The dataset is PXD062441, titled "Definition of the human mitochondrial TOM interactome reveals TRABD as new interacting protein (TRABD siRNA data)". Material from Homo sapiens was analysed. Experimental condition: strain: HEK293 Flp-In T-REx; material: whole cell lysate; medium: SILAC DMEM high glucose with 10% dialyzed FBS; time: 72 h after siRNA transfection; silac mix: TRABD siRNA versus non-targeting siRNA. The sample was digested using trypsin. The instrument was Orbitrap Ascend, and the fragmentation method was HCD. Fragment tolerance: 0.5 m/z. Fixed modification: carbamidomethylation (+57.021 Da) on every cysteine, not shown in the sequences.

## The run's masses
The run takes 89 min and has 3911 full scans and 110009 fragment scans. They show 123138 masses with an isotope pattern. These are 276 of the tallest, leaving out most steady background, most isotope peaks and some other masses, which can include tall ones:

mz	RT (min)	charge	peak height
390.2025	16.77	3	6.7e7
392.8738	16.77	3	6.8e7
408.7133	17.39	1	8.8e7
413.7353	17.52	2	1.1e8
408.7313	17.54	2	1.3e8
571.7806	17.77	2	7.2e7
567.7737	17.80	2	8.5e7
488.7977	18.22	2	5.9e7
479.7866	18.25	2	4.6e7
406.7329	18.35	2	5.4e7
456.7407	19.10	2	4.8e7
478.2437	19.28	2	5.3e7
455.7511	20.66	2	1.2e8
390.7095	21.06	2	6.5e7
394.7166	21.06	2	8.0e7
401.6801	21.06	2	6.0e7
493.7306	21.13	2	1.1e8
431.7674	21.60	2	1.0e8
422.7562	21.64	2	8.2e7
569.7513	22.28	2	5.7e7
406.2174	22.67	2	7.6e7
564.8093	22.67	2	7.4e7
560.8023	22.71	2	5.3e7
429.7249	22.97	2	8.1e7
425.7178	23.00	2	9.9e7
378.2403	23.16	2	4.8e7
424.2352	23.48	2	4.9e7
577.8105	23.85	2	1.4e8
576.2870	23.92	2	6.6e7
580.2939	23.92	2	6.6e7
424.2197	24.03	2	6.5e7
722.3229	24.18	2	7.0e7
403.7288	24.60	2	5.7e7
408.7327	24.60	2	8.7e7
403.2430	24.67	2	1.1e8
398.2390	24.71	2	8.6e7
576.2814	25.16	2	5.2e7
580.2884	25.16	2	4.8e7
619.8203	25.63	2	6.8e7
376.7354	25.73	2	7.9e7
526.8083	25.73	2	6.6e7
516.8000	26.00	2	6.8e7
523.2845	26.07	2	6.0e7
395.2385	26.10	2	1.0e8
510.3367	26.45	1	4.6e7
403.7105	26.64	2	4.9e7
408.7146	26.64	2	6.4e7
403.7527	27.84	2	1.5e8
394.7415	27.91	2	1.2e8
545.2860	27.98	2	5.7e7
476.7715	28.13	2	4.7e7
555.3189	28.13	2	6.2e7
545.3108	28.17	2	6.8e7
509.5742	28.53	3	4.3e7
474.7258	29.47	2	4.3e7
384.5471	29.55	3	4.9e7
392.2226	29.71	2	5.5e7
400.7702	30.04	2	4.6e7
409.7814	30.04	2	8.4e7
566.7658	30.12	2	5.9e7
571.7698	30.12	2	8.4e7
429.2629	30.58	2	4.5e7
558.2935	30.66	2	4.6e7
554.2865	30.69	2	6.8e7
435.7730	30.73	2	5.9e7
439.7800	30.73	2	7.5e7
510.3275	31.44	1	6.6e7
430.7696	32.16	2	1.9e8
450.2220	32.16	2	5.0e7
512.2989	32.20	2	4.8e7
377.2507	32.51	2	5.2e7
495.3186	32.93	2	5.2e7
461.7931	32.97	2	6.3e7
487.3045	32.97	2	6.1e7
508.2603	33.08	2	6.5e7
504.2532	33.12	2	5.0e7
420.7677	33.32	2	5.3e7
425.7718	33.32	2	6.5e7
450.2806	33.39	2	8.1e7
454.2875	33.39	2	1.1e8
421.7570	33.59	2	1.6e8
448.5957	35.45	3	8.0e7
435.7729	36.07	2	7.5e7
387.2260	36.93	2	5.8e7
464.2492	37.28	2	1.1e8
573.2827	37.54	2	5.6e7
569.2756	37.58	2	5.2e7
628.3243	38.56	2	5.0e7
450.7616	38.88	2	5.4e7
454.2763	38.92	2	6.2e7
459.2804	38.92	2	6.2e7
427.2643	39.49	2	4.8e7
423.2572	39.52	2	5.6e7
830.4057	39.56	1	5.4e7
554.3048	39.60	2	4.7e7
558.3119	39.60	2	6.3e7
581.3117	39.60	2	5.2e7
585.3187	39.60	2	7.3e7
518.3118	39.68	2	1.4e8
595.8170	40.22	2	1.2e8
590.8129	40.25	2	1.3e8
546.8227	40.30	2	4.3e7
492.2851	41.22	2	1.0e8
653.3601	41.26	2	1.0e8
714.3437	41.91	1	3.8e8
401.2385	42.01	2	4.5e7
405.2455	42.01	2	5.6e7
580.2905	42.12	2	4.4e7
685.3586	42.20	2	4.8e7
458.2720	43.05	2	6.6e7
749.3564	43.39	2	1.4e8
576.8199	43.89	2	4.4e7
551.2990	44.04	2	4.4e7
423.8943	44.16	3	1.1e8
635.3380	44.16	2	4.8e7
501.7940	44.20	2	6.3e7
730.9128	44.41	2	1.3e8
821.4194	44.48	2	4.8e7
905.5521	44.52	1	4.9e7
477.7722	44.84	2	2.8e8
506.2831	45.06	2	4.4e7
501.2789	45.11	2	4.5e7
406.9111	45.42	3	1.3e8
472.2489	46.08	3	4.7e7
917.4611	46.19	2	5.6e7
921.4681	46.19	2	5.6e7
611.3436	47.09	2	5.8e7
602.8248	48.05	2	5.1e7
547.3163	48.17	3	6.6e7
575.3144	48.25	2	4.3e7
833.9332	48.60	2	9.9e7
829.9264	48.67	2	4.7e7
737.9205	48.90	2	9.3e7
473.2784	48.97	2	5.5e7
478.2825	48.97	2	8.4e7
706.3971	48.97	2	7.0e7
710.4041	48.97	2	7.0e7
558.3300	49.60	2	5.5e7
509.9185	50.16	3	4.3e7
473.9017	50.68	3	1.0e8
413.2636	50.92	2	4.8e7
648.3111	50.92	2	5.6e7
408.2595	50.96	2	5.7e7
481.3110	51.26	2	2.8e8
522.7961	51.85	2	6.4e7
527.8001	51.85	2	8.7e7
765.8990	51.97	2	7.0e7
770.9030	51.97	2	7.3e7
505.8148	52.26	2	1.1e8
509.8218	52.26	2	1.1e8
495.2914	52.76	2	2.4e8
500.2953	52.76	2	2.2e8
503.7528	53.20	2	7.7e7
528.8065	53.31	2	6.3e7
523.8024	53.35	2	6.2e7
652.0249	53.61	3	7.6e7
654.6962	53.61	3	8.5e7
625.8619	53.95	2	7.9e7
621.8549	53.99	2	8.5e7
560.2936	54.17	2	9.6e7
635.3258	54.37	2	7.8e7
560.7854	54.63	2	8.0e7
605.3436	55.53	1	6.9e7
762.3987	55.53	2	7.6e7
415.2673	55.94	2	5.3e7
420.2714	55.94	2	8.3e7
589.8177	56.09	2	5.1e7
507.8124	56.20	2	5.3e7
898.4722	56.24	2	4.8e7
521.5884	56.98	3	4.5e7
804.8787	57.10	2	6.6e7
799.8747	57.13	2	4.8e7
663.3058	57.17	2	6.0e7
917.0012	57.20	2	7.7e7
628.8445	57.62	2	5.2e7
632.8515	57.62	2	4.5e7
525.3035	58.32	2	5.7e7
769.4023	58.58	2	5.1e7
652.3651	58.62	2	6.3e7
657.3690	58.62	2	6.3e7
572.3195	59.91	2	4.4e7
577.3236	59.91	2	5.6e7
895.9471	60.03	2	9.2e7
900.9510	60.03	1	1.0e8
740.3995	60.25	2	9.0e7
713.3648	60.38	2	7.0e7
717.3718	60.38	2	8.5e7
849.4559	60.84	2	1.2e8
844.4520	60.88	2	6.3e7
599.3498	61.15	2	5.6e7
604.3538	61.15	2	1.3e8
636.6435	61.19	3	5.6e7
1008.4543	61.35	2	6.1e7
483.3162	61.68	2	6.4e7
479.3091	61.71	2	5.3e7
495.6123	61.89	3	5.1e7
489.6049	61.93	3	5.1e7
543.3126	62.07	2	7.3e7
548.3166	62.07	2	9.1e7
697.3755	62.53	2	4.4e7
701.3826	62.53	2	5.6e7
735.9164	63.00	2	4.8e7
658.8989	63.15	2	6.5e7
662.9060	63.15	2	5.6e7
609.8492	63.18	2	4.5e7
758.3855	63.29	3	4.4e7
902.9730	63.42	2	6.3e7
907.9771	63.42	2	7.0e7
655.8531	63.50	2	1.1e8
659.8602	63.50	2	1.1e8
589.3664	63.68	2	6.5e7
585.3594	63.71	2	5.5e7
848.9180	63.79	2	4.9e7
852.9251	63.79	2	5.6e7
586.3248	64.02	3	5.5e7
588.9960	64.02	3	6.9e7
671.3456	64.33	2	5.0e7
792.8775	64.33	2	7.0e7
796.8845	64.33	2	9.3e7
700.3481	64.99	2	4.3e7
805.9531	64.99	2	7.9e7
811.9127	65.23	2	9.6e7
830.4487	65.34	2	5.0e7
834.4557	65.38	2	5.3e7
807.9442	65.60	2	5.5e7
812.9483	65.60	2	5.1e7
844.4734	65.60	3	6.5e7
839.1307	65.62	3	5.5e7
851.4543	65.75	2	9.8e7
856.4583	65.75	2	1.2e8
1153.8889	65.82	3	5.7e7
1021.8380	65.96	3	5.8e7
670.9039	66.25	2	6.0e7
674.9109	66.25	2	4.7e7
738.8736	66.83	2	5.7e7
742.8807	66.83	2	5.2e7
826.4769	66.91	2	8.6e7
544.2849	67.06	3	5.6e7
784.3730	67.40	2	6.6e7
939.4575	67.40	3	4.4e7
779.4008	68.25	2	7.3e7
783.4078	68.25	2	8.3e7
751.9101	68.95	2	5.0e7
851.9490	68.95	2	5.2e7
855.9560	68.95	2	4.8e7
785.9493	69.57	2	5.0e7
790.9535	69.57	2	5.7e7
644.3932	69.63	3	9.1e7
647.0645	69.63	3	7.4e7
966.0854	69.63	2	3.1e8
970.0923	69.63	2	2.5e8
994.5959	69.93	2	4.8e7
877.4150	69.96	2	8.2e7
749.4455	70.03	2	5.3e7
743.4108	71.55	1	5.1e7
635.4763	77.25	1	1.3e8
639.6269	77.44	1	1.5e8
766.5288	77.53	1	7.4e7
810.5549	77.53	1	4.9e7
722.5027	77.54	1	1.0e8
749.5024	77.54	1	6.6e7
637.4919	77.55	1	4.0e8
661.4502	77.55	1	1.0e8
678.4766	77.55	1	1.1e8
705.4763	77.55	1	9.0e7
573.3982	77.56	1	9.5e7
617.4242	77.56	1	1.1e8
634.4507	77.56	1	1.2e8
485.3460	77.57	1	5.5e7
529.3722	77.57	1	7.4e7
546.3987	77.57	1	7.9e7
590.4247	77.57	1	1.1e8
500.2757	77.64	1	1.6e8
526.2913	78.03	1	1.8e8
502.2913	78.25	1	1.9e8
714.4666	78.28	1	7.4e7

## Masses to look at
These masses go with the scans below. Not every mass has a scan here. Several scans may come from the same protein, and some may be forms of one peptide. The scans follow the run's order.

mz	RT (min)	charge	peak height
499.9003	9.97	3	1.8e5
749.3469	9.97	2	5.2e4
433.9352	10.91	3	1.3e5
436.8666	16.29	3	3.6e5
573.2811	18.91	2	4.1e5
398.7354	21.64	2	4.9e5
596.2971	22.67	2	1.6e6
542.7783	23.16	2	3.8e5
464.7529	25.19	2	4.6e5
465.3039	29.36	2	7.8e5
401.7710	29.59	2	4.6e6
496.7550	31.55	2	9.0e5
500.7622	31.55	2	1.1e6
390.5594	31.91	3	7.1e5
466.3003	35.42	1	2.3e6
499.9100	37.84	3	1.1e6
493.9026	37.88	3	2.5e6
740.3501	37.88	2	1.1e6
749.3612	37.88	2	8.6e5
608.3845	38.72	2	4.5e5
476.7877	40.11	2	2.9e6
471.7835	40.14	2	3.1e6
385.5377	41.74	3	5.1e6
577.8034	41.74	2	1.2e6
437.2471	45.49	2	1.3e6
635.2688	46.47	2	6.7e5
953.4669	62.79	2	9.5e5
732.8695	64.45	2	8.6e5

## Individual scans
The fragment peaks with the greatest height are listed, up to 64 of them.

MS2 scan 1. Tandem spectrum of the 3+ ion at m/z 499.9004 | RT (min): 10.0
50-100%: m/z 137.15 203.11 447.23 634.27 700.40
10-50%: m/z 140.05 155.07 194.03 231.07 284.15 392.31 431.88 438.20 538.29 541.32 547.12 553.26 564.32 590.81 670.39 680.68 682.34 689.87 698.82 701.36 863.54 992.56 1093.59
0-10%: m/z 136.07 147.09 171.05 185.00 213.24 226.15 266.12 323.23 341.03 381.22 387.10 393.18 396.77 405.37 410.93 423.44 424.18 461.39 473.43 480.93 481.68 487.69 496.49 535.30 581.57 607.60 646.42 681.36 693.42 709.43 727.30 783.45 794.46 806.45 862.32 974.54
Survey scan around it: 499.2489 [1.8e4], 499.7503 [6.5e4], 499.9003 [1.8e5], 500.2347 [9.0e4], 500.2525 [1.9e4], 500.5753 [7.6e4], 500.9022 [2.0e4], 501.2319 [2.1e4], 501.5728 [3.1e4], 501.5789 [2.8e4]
Interpretation: TESSTEGK(+8.01)EQEEK(+8.01)
Posterior probability: 0.99
Source protein: Matrin-3 (MATR3, P43243)
Explained peaks:
m/z 634.27: y11++
m/z 137.15: y1-H2O+
m/z 203.11: a2+
m/z 863.54: y7+
m/z 590.81: y10++
m/z 698.82: y12++
m/z 670.39: y5+
m/z 155.07: y1+
m/z 992.56: y8+
m/z 231.07: b2+
m/z 689.87: y12-H2O++
m/z 1093.59: y9+
m/z 284.15: y2+
m/z 538.29: y9-H2O++
m/z 541.32: y4+
m/z 806.45: y6+
m/z 423.44: y7-H2O++ or y11+++
m/z 266.12: y2-H2O+
m/z 974.54: y8-H2O+

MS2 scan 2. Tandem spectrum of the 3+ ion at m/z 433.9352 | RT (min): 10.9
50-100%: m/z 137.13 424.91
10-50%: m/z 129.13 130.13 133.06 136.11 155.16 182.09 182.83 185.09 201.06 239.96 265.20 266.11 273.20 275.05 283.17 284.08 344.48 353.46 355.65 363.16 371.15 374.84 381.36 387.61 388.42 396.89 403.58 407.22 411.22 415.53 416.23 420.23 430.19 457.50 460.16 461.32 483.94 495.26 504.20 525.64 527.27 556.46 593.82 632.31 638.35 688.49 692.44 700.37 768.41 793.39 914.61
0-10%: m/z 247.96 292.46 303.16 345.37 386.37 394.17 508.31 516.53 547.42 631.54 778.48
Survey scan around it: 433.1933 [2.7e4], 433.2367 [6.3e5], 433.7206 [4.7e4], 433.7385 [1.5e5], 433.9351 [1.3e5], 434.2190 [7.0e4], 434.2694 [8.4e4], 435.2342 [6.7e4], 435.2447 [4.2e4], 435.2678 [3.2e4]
Interpretation: IK(+8.01)K(+8.01)PEGK(+8.01)PDQK(+8.01)
Posterior probability: 0.99
Source protein: Matrin-3 (MATR3, P43243)
Explained peaks:
m/z 137.13: y1-H2O+
m/z 495.26: y4+
m/z 914.61: y8+
m/z 525.64: y9++
m/z 688.49: y6+
m/z 403.58: b7++
m/z 283.17: y2+
m/z 155.16: y1+
m/z 386.37: b3+
m/z 631.54: y5+

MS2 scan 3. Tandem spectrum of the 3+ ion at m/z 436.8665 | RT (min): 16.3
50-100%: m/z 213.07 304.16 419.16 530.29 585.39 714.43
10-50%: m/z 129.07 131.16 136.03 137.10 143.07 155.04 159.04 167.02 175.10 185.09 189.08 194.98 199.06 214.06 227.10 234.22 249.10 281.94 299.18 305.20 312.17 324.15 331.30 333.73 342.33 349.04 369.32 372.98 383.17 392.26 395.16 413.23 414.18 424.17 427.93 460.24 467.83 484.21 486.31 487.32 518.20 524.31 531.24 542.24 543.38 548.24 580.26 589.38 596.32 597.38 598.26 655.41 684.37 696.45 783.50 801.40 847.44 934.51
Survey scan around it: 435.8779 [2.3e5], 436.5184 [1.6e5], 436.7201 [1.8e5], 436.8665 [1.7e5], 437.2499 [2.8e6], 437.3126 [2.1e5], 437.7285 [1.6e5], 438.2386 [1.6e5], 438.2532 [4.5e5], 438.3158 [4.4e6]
Interpretation: LCTSYSHSSTR(+10.01)
Posterior probability: 0.99
Source protein: Golgi SNAP receptor complex member 1 (GOSR1, O95249)
Explained peaks:
m/z 304.16: b5-H2O++
m/z 684.37: y6+
m/z 136.03: immonium Y
m/z 598.26: y10++
m/z 597.38: y5+
m/z 299.18: y5++
m/z 460.24: y4+
m/z 185.09: y1+
m/z 934.51: y8+
m/z 847.44: y7+
m/z 467.83: y8++
m/z 518.20: y9++
m/z 424.17: y7++

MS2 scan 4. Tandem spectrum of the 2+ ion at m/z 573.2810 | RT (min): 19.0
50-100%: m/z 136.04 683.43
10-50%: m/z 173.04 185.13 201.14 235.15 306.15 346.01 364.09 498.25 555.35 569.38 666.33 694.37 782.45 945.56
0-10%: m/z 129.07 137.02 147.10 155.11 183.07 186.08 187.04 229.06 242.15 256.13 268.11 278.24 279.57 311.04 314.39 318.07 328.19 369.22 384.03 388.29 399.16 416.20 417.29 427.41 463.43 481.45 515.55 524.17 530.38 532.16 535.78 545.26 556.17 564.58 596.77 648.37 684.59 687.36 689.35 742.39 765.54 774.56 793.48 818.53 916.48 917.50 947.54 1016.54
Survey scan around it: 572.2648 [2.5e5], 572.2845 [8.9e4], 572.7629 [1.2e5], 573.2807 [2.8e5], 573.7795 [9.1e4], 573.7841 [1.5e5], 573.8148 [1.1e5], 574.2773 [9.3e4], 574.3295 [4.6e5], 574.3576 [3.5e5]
Interpretation: EAYVNANQAR(+10.01)
Posterior probability: 0.99
Source protein: Mini-chromosome maintenance complex-binding protein (MCMBP, Q9BTE3)
Explained peaks:
m/z 683.43: y6+
m/z 136.04: immonium Y
m/z 782.45: y7+
m/z 569.38: y5+
m/z 201.14: b2+
m/z 498.25: y4+
m/z 945.56: y8+
m/z 185.13: y1+
m/z 666.33: y6-NH3+
m/z 173.04: a2+
m/z 364.09: b3+
m/z 564.58: p-H2O++
m/z 183.07: b2-H2O+
m/z 648.37: b6+
m/z 684.59: y6+ 13C
m/z 1016.54: y9+
m/z 256.13: y2+

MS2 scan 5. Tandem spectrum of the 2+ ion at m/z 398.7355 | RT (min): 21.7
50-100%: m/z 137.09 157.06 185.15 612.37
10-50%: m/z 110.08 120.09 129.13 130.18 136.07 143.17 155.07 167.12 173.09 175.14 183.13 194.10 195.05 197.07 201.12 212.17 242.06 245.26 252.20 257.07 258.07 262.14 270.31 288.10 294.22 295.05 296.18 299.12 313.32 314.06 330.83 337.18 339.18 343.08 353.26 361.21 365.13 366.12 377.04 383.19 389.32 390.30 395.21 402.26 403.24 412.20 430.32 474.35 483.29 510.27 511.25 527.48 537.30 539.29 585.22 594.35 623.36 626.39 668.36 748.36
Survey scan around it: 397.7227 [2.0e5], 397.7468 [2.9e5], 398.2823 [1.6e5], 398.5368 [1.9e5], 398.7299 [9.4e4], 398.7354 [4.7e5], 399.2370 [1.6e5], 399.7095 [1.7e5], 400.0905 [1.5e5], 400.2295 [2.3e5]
Interpretation: AIEALSGK(+8.01)
Posterior probability: 0.99
Source protein: Insulin-like growth factor 2 mRNA-binding protein 3 (IGF2BP3, O00425)
Explained peaks:
m/z 157.06: a2+
m/z 612.37: y6+
m/z 137.09: y1-H2O+
m/z 185.15: b2+
m/z 299.12: y3+
m/z 483.29: y5+
m/z 212.17: y2+
m/z 155.07: y1+
m/z 167.12: b2-H2O+
m/z 412.20: y4+
m/z 395.21: y4-NH3+
m/z 194.10: y2-H2O+
m/z 296.18: b3-H2O+
m/z 314.06: b3+

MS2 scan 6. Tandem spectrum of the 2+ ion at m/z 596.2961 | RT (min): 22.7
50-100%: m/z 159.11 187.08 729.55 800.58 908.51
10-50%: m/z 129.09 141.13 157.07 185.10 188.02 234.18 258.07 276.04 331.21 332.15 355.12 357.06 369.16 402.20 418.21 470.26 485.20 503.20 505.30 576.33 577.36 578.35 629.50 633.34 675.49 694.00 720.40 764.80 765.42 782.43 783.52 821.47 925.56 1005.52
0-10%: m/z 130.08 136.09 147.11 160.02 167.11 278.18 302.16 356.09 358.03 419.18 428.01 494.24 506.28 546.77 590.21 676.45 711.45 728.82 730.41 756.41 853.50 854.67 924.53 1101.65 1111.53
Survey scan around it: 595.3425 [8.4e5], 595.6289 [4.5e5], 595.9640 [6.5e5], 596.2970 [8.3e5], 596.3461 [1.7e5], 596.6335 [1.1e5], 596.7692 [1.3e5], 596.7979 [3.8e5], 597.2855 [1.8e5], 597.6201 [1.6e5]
Interpretation: VSPSTSYTPSR(+10.01)
Posterior probability: 0.99
Source protein: Mini-chromosome maintenance complex-binding protein (MCMBP, Q9BTE3)
Explained peaks:
m/z 187.08: b2+
m/z 159.11: a2+
m/z 908.51: y8+
m/z 503.20: y9++
m/z 821.47: y7+
m/z 720.40: y6+
m/z 185.10: y1+
m/z 1005.52: y9+
m/z 470.26: y4+
m/z 633.34: y5+
m/z 369.16: y3+
m/z 136.09: immonium Y
m/z 546.77: y10++
m/z 167.11: y1-H2O+

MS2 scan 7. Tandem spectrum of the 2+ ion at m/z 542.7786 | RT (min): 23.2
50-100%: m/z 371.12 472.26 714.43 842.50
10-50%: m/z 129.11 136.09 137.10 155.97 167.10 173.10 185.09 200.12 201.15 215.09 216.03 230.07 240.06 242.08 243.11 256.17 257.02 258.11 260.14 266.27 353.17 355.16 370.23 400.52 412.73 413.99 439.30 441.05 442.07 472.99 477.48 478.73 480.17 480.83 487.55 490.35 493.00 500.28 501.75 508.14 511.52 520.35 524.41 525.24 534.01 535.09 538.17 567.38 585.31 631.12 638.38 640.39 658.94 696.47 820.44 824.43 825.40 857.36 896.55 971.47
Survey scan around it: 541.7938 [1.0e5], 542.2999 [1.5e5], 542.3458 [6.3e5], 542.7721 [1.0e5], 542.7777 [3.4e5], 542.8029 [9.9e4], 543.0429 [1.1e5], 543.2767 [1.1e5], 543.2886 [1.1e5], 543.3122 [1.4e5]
Interpretation: LEQELTEGR(+10.01)
Posterior probability: 0.99
Source protein: Tripartite motif-containing protein 26 (TRIM26, Q12899)
Explained peaks:
m/z 842.50: y7+
m/z 714.43: y6+
m/z 472.26: y4+
m/z 371.12: y3+ or b3+
m/z 585.31: y5+
m/z 215.09: a2+
m/z 971.47: y8+
m/z 242.08: y2+
m/z 824.43: y7-H2O+
m/z 185.09: y1+
m/z 534.01: p-H2O++
m/z 500.28: b4+
m/z 167.10: y1-H2O+
m/z 353.17: b3-H2O+ or y3-H2O+

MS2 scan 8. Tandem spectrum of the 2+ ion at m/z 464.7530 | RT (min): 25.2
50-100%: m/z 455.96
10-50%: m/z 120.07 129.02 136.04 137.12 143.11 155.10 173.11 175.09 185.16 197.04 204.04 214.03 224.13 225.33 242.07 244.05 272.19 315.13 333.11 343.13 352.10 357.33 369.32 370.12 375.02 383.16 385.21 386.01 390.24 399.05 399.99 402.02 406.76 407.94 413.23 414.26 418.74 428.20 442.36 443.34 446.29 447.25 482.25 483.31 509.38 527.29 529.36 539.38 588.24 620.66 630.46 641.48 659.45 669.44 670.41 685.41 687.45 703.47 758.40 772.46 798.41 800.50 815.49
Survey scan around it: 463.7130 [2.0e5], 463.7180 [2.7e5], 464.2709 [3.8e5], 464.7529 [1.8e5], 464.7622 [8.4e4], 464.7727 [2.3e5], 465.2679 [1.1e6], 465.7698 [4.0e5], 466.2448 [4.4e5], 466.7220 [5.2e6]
Interpretation: QLCLTASK(+8.01)
Posterior probability: 0.99
Source protein: Pre-mRNA-splicing factor CWC22 homolog (CWC22, Q9HCG8)
Explained peaks:
m/z 455.96: p-H2O++
m/z 242.07: y2+ or b2+
m/z 687.45: y6+
m/z 137.12: y1-H2O+
m/z 155.10: y1+
m/z 414.26: y4+
m/z 402.02: b3+
m/z 224.13: b2-H2O+ or y2-H2O+
m/z 385.21: b3-NH3+
m/z 527.29: y5+
m/z 214.03: a2+
m/z 800.50: y7+

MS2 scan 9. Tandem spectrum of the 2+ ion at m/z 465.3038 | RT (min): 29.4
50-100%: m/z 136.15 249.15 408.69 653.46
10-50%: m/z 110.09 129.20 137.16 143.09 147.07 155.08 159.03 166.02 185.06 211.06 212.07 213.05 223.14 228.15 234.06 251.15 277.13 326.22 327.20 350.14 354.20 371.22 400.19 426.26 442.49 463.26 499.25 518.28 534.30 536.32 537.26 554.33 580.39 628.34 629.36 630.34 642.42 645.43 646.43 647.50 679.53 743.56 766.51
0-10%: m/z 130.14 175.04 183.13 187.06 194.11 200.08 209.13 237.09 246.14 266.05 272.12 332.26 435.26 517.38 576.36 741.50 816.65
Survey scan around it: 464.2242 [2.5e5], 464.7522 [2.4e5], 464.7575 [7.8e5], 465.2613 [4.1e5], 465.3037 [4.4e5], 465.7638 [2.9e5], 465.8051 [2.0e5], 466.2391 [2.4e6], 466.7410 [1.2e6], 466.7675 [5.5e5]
Interpretation: IHVILAQK(+8.01)
Posterior probability: 0.99
Source protein: Mini-chromosome maintenance complex-binding protein (MCMBP, Q9BTE3)
Explained peaks:
m/z 408.69: y7++
m/z 679.53: y6+
m/z 251.15: b2+
m/z 110.09: immonium H
m/z 580.39: y5+
m/z 350.14: b3+
m/z 354.20: y3+
m/z 155.08: y1+
m/z 463.26: b4+
m/z 223.14: a2+
m/z 816.65: y7+
m/z 576.36: b5+
m/z 332.26: b3-H2O+

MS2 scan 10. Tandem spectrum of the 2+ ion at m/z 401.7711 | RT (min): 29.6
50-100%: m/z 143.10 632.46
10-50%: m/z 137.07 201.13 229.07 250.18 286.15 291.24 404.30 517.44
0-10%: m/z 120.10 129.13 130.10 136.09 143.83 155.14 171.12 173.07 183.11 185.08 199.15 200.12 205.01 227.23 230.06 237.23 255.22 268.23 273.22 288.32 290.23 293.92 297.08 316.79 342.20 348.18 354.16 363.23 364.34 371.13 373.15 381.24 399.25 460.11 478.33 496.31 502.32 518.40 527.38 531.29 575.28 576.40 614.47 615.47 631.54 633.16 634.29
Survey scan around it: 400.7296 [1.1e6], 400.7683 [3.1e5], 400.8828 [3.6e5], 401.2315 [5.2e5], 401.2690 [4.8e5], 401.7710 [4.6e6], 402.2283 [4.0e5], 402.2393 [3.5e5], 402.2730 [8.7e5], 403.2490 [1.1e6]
Interpretation: GIDLLK(+8.01)K(+8.01)
Posterior probability: 0.99
Source protein: Matrin-3 (MATR3, P43243) (or a close relative)
Explained peaks:
m/z 143.10: a2+
m/z 632.46: y5+
m/z 137.07: y1-H2O+
m/z 291.24: y2+
m/z 517.44: y4+
m/z 404.30: y3+
m/z 286.15: b3+
m/z 155.14: y1+
m/z 171.12: b2+
m/z 273.22: y2-H2O+
m/z 614.47: y5-H2O+
m/z 399.25: b4+
m/z 316.79: y5++
m/z 268.23: b3-H2O+
m/z 518.40: y4+ 13C

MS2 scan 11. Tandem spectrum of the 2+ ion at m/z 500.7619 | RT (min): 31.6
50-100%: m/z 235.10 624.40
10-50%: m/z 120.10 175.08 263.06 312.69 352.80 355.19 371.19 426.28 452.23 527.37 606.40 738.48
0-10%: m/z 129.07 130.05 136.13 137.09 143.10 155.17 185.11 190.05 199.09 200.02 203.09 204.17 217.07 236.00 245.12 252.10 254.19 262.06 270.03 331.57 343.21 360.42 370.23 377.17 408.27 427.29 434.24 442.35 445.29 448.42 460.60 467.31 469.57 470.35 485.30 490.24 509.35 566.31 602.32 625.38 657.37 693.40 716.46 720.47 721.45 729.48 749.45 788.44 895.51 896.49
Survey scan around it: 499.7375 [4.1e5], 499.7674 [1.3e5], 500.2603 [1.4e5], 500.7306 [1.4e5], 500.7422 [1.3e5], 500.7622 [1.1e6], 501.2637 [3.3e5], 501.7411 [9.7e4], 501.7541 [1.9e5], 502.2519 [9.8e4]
Interpretation: DFNPTATVK(+8.01)
Posterior probability: 0.99
Source protein: Hexokinase-1 (HK1, P19367)
Explained peaks:
m/z 624.40: y6+
m/z 235.10: a2+
m/z 738.48: y7+
m/z 120.10: immonium F
m/z 263.06: b2+
m/z 527.37: y5+
m/z 355.19: y3+
m/z 312.69: y6++
m/z 606.40: y6-H2O+
m/z 426.28: y4+
m/z 137.09: y1-H2O+
m/z 155.17: y1+
m/z 254.19: y2+
m/z 721.45: y7-NH3+
m/z 720.47: y7-H2O+
m/z 245.12: b2-H2O+
m/z 625.38: y6+ 13C
m/z 509.35: y5-H2O+
m/z 377.17: b3+
m/z 427.29: y4+ 13C
m/z 408.27: y4-H2O+

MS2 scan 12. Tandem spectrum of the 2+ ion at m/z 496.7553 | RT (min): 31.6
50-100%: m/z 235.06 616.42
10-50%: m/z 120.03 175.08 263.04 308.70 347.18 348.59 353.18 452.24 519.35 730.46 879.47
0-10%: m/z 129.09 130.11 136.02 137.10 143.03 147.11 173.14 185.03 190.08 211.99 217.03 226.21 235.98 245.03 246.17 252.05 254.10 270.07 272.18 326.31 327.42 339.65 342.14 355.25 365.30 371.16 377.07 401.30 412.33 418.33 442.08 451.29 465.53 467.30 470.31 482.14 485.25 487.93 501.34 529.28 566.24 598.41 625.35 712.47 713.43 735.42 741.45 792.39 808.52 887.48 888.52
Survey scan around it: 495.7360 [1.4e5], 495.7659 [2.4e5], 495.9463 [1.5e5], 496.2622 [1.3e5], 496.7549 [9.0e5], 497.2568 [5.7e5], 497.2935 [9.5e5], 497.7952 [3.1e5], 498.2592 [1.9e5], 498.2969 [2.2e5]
Compared with scan 11, this peptide measures about 8.01 Da lighter. Recurring here: that scan's b2+ and b3+. Moved by the same mass: that scan's y1+ to 147.11, y2+ to 246.17, y3+ to 347.18, y4+ to 418.33, y5+ to 519.35.
Interpretation: DFNPTATVK
Posterior probability: 0.99
Source protein: Hexokinase-1 (HK1, P19367)
Explained peaks:
m/z 616.42: y6+
m/z 235.06: a2+
m/z 730.46: y7+
m/z 120.03: immonium F
m/z 308.70: y6++
m/z 263.04: b2+
m/z 519.35: y5+
m/z 347.18: y3+
m/z 598.41: y6-H2O+
m/z 418.33: y4+
m/z 130.11: y1-NH3+
m/z 147.11: y1+
m/z 246.17: y2+
m/z 129.09: y1-H2O+
m/z 501.34: y5-H2O+
m/z 712.47: y7-H2O+
m/z 377.07: b3+
m/z 401.30: y4-NH3+
m/z 245.03: b2-H2O+

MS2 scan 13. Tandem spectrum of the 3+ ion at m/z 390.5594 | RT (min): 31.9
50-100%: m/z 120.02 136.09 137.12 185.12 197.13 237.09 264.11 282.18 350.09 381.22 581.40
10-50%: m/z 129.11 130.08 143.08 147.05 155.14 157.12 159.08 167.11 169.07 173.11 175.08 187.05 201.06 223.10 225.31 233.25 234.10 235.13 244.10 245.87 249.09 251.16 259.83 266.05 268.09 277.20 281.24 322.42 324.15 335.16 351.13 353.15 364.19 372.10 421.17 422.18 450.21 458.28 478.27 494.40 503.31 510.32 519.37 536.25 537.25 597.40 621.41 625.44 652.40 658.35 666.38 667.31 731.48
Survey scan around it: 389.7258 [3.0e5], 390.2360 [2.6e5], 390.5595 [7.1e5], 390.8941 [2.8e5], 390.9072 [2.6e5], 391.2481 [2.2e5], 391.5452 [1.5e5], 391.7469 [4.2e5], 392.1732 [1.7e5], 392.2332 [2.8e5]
Interpretation: VHSPPASLVPR(+10.01)
Posterior probability: 0.99
Source protein: Mini-chromosome maintenance complex-binding protein (MCMBP, Q9BTE3)
Explained peaks:
m/z 282.18: y2+
m/z 581.40: y5+
m/z 381.22: y3+
m/z 185.12: y1+
m/z 237.09: b2+
m/z 494.40: y4+
m/z 324.15: b3+
m/z 652.40: y6+
m/z 421.17: b4+
m/z 658.35: b7-H2O+
m/z 536.25: y10++
m/z 259.83: b5++
m/z 167.11: y1-H2O+
m/z 364.19: y3-NH3+

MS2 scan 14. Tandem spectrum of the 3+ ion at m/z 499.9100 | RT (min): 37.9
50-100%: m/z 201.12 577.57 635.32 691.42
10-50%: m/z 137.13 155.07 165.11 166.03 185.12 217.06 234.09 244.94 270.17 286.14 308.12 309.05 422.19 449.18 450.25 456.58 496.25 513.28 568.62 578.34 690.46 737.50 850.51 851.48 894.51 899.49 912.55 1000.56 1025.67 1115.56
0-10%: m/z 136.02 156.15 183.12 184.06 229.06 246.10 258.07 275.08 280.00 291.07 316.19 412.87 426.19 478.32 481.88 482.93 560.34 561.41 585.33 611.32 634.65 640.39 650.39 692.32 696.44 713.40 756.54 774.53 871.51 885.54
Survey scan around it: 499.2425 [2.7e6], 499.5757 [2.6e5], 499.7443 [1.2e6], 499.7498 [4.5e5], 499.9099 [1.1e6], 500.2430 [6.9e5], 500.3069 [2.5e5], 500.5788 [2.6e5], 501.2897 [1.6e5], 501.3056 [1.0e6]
Interpretation: DLDELSR(+10.01)YPEDK(+8.01)
Posterior probability: 0.99
Source protein: Matrin-3 (MATR3, P43243)
Explained peaks:
m/z 201.12: a2+
m/z 691.42: y11++
m/z 635.32: y10++
m/z 577.57: y9++
m/z 137.13: y1-H2O+
m/z 270.17: y2+
m/z 513.28: y8++
m/z 912.55: y7+
m/z 1025.67: y8+
m/z 155.07: y1+
m/z 496.25: y4+
m/z 456.58: y7++
m/z 229.06: b2+
m/z 136.02: immonium Y
m/z 478.32: y4-H2O+
m/z 316.19: a3+

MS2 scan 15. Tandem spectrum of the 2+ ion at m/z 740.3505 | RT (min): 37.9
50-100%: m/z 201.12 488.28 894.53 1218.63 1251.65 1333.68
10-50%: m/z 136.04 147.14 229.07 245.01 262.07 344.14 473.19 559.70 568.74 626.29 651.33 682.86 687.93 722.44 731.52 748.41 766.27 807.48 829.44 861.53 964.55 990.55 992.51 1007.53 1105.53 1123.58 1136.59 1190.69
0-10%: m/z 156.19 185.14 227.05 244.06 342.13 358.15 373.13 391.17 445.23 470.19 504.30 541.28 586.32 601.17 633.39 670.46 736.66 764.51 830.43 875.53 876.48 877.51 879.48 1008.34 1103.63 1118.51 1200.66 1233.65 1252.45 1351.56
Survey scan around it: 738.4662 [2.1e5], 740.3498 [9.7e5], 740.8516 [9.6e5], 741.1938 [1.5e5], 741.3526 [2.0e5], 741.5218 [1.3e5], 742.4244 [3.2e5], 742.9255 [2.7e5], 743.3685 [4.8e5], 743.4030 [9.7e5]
Against scan 14, this peptide measures about 18.02 Da lighter. The peaks in common include that scan's b2+. Shifted by that mass, divided by the ion's charge: scan 14's y7+ to 894.53, y8+ to 1007.53, y8++ to 504.30, y9++ to 568.74, y10++ to 626.29.
Interpretation: DLDELSRYPEDK
Posterior probability: 0.99
Source protein: Matrin-3 (MATR3, P43243)
Explained peaks:
m/z 201.12: a2+
m/z 894.53: y7+
m/z 1251.65: y10+
m/z 1218.63: b10+
m/z 1333.68: b11+
m/z 488.28: y4+
m/z 262.07: y2+
m/z 829.44: b7+
m/z 682.86: y11++
m/z 568.74: y9++
m/z 1007.53: y8+
m/z 992.51: b8+
m/z 344.14: b3+
m/z 1136.59: y9+
m/z 229.07: b2+
m/z 147.14: y1+
m/z 626.29: y10++
m/z 731.52: p-H2O++
m/z 990.55: y8-NH3+
m/z 964.55: a8+
m/z 473.19: b4+
m/z 807.48: y6+
m/z 651.33: y5+
m/z 136.04: immonium Y
m/z 877.51: y7-NH3+
m/z 586.32: b5+
m/z 470.19: y4-H2O+
m/z 633.39: y5-H2O+
m/z 1008.34: y8+ 13C
m/z 445.23: a4+
m/z 1118.51: y9-H2O+
m/z 1233.65: y10-H2O+
m/z 830.43: b7+ 13C
m/z 391.17: y3+
m/z 244.06: y2-H2O+
m/z 504.30: y8++
m/z 373.13: y3-H2O+
m/z 1252.45: y10+ 13C
m/z 1200.66: b10-H2O+

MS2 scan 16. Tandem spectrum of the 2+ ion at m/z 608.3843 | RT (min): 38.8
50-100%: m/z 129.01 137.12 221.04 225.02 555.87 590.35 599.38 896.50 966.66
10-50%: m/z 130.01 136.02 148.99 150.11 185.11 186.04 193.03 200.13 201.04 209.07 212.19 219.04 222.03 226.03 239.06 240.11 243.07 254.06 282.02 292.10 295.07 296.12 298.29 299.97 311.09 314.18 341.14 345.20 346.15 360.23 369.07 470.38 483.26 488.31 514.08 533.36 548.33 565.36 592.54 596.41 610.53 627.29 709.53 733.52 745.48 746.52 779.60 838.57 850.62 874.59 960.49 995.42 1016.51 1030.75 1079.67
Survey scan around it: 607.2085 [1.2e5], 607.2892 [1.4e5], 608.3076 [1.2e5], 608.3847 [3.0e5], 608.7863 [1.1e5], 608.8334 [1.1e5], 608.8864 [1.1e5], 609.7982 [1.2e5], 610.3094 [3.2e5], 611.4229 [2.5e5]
Interpretation: K(+8.01)IQEILTQVK(+8.01)
Posterior probability: 0.99
Source protein: Insulin-like growth factor 2 mRNA-binding protein 3 (IGF2BP3, O00425)
Explained peaks:
m/z 137.12: y1-H2O+
m/z 966.66: y8+
m/z 599.38: p-H2O++
m/z 483.26: y4+
m/z 838.57: y7+
m/z 1079.67: y9+
m/z 596.41: y5+
m/z 709.53: y6+
m/z 733.52: b6+
m/z 360.23: b3-H2O+
m/z 254.06: y2+

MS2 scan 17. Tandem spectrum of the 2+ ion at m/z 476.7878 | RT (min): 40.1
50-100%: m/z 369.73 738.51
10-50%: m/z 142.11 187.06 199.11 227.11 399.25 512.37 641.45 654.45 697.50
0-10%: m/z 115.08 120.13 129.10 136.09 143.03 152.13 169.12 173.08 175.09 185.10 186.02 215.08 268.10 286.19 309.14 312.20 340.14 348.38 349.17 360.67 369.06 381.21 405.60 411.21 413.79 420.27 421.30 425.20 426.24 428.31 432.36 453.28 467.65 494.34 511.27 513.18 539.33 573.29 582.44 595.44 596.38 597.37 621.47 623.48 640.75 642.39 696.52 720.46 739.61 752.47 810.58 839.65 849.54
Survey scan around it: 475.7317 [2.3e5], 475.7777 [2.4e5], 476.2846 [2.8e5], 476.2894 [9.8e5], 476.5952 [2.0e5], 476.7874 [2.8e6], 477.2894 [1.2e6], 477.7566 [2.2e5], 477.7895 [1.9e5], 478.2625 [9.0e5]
Interpretation: ITPELLTR(+10.01)
Posterior probability: 0.99
Source protein: Hexokinase-1 (HK1, P19367)
Explained peaks:
m/z 738.51: y6+
m/z 369.73: y6++
m/z 512.37: y4+
m/z 641.45: y5+
m/z 187.06: a2+
m/z 399.25: y3+
m/z 215.08: b2+
m/z 185.10: y1+
m/z 420.27: y7++
m/z 839.65: y7+
m/z 720.46: y6-H2O+
m/z 286.19: y2+
m/z 623.48: y5-H2O+
m/z 739.61: y6+ 13C
m/z 513.18: y4+ 13C
m/z 268.10: y2-H2O+
m/z 381.21: y3-H2O+
m/z 494.34: y4-H2O+
m/z 312.20: b3+
m/z 642.39: y5+ 13C

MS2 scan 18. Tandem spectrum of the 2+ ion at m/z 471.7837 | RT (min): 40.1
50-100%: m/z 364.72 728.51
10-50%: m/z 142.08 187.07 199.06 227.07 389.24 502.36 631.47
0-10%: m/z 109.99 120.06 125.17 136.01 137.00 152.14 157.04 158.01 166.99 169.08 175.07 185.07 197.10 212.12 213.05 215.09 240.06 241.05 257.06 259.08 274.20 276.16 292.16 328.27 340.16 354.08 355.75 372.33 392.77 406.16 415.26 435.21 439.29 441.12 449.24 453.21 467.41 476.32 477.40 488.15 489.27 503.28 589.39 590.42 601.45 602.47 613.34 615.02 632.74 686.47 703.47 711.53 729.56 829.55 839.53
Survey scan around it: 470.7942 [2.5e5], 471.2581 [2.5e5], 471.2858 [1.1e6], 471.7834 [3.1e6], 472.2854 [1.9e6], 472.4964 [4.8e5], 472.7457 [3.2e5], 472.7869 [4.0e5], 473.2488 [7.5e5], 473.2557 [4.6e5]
Against scan 17, this peptide measures about 10.01 Da lighter. Recurring here: that scan's b2+. Shifted by that mass: that scan's y1+ to 175.07, y2+ to 276.16, y3+ to 389.24, y4+ to 502.36, y5+ to 631.47.
Interpretation: ITPELLTR
Posterior probability: 0.99
Source protein: Hexokinase-1 (HK1, P19367)
Explained peaks:
m/z 728.51: y6+
m/z 364.72: y6++
m/z 502.36: y4+
m/z 631.47: y5+
m/z 187.07: a2+
m/z 389.24: y3+
m/z 215.09: b2+
m/z 829.55: y7+
m/z 175.07: y1+
m/z 613.34: y5-H2O+
m/z 729.56: y6+ 13C
m/z 276.16: y2+
m/z 503.28: y4+ 13C
m/z 441.12: b4+
m/z 259.08: y2-NH3+
m/z 197.10: b2-H2O+

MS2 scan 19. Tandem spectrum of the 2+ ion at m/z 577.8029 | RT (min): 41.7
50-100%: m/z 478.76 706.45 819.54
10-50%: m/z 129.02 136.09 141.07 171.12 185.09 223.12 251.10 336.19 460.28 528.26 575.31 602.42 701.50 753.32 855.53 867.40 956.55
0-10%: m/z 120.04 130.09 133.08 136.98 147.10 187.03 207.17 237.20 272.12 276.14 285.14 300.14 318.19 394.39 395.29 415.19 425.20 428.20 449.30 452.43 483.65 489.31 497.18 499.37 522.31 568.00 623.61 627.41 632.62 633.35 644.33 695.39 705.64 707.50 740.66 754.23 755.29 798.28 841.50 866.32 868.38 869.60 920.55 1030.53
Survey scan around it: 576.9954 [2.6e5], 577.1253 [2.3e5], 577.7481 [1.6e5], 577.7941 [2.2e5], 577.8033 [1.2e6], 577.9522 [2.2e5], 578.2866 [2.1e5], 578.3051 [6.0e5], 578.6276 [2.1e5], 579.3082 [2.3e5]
Interpretation: VVHIMDFQR(+10.01)
Posterior probability: 0.99
Source protein: Matrin-3 (MATR3, P43243)
Explained peaks:
m/z 706.45: y5+
m/z 819.54: y6+
m/z 478.76: y7++
m/z 336.19: b3+
m/z 460.28: y3+
m/z 956.55: y7+
m/z 185.09: y1+
m/z 575.31: y4+
m/z 528.26: y8++
m/z 171.12: a2+
m/z 120.04: immonium F
m/z 318.19: b3-H2O+
m/z 449.30: b4+
m/z 695.39: b6+
m/z 707.50: y5+ 13C

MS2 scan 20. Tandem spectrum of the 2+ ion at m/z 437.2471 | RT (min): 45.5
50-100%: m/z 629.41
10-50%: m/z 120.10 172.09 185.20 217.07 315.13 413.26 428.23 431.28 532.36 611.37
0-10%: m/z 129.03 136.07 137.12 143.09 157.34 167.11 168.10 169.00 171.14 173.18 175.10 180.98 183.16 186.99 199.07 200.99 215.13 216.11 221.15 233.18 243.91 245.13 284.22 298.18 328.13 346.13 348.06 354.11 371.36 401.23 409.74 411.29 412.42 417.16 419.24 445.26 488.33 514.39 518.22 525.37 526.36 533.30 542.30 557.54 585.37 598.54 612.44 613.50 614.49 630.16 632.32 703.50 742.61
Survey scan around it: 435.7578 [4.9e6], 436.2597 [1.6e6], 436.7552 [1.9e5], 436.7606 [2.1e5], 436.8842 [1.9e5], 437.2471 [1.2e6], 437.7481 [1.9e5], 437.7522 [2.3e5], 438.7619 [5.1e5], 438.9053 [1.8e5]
Interpretation: MLPTFVR(+10.01)
Posterior probability: 0.99
Source protein: Hexokinase-1 (HK1, P19367) (or a close relative)
Explained peaks:
m/z 629.41: y5+
m/z 217.07: a2+
m/z 532.36: y4+
m/z 315.13: y5++
m/z 431.28: y3+
m/z 428.23: p-H2O++
m/z 611.37: y5-H2O+
m/z 185.20: y1+
m/z 120.10: immonium F
m/z 413.26: y3-H2O+
m/z 167.11: y1-H2O+
m/z 514.39: y4-H2O+
m/z 245.13: b2+
m/z 284.22: y2+
m/z 533.30: y4+ 13C

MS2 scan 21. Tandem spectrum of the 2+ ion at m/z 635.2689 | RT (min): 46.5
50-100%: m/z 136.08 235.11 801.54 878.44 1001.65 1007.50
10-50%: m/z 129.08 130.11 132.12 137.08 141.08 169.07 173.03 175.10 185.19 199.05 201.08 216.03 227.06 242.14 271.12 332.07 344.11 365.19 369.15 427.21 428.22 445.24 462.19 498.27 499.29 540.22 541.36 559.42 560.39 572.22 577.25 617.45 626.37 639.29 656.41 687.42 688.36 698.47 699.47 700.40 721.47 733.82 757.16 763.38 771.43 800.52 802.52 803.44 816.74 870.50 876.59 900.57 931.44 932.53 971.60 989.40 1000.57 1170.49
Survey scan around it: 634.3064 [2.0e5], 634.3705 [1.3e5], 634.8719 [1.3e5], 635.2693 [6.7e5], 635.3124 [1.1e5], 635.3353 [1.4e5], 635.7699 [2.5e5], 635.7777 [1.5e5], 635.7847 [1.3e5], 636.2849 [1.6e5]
Interpretation: VYEDWDCFK(+8.01)
Posterior probability: 0.99
Source protein: Mini-chromosome maintenance complex-binding protein (MCMBP, Q9BTE3)
Explained peaks:
m/z 136.08: immonium Y
m/z 1007.50: y7+
m/z 235.11: a2+
m/z 878.44: y6+
m/z 763.38: y5+
m/z 626.37: p-H2O++
m/z 577.25: y4+
m/z 1170.49: y8+
m/z 462.19: y3+
m/z 989.40: y7-H2O+
m/z 445.24: y3-NH3+

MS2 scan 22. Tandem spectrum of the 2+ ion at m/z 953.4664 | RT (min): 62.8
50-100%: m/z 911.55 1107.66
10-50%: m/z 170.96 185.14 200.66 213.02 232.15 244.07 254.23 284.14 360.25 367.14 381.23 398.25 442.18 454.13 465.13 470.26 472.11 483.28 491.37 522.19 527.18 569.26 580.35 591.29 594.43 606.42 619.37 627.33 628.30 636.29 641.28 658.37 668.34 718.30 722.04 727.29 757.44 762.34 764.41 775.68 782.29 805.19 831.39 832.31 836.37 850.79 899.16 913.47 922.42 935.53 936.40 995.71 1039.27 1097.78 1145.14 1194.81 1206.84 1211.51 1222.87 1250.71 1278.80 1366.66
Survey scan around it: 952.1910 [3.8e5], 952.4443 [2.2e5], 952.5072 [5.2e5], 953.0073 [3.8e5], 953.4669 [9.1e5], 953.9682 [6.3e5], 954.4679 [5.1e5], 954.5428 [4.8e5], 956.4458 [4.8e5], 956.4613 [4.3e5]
Interpretation: QTFYCVPVPGESTWVK(+8.01)
Posterior probability: 0.90
Source protein: Mini-chromosome maintenance complex-binding protein (MCMBP, Q9BTE3)
Explained peaks:
m/z 1107.66: y10+
m/z 911.55: y8+
m/z 1366.66: y12+
m/z 254.23: y2+
m/z 782.29: b6-NH3+
m/z 1206.84: y11+
m/z 628.30: y5+
m/z 757.44: y6+
m/z 522.19: b4-H2O+
m/z 360.25: b3-NH3+

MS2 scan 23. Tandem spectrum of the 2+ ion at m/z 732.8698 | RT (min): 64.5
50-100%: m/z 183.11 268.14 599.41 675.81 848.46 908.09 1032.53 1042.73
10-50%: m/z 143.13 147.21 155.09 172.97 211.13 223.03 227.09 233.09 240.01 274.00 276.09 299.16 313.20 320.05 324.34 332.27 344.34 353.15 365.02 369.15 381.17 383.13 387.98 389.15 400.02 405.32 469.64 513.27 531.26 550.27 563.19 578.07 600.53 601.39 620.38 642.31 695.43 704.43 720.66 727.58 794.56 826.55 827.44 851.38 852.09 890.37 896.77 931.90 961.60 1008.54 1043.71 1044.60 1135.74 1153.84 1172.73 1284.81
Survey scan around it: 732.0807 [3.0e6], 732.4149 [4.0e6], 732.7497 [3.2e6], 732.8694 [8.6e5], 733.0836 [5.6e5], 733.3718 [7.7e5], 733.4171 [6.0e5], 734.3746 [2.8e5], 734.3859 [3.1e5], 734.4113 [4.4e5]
Interpretation: GDFIALDLGGSSFR(+10.01)
Posterior probability: 0.99
Source protein: Hexokinase-1 (HK1, P19367)
Explained peaks:
m/z 599.41: b6-H2O+
m/z 848.46: y8+
m/z 1032.53: y10+
m/z 600.53: b6-H2O+ 13C
m/z 320.05: b3+
m/z 620.38: y6+
m/z 961.60: y9+
m/z 155.09: b2-H2O+
m/z 172.97: b2+
m/z 405.32: a4+
m/z 695.43: y13-H2O++
m/z 332.27: y2+
m/z 704.43: y13++ or a7+
m/z 563.19: y5+

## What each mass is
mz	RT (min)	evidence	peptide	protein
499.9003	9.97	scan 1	TESSTEGK(+8.01)EQEEK(+8.01)	MATR3
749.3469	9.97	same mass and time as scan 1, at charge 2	TESSTEGK(+8.01)EQEEK(+8.01)	MATR3
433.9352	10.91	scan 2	IK(+8.01)K(+8.01)PEGK(+8.01)PDQK(+8.01)	MATR3
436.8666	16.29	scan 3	LCTSYSHSSTR(+10.01)	GOSR1
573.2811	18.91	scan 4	EAYVNANQAR(+10.01)	MCMBP
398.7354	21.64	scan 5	AIEALSGK(+8.01)	IGF2BP3
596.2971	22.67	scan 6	VSPSTSYTPSR(+10.01)	MCMBP
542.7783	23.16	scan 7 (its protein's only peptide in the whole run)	LEQELTEGR(+10.01)	TRIM26 (rests on one peptide)
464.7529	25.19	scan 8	QLCLTASK(+8.01)	CWC22
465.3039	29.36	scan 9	IHVILAQK(+8.01)	MCMBP
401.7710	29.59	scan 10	GIDLLK(+8.01)K(+8.01)	MATR3 (or a close relative)
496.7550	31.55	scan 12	DFNPTATVK	HK1
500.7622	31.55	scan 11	DFNPTATVK(+8.01)	HK1
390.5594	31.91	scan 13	VHSPPASLVPR(+10.01)	MCMBP
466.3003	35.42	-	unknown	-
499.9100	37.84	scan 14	DLDELSR(+10.01)YPEDK(+8.01)	MATR3
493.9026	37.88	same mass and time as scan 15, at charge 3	DLDELSRYPEDK	MATR3
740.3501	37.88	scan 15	DLDELSRYPEDK	MATR3
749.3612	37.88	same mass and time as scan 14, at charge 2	DLDELSR(+10.01)YPEDK(+8.01)	MATR3
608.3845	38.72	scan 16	K(+8.01)IQEILTQVK(+8.01)	IGF2BP3
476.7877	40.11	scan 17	ITPELLTR(+10.01)	HK1
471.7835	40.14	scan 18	ITPELLTR	HK1
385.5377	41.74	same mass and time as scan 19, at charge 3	VVHIMDFQR(+10.01)	MATR3
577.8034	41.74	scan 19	VVHIMDFQR(+10.01)	MATR3
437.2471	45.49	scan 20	MLPTFVR(+10.01)	HK1 (or a close relative)
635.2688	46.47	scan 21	VYEDWDCFK(+8.01)	MCMBP
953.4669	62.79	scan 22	QTFYCVPVPGESTWVK(+8.01)	MCMBP
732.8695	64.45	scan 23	GDFIALDLGGSSFR(+10.01)	HK1

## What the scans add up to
- Scans 1, 2, 10, 14, 15 and 19: 5 peptides of Matrin-3 (MATR3, P43243). These scans cover residues 121-132, 399-407, 477-487, 583-589 and 618-630 of its 847 residues. 1 of the peptides could also come from a close relative.
- Scans 4, 6, 9, 13, 21 and 22: 6 peptides of Mini-chromosome maintenance complex-binding protein (MCMBP, Q9BTE3). These scans cover residues 127-163, 243-251 and 296-314 of its 642 residues.
- Scans 5 and 16: 2 peptides of Insulin-like growth factor 2 mRNA-binding protein 3 (IGF2BP3, O00425). These scans cover residues 53-60 and 552-561 of its 579 residues.
- Scans 11, 12, 17, 18, 20 and 23: 4 peptides of Hexokinase-1 (HK1, P19367). These scans cover residues 54-69, 78-91 and 324-331 of its 917 residues. 1 of the peptides could also come from a close relative.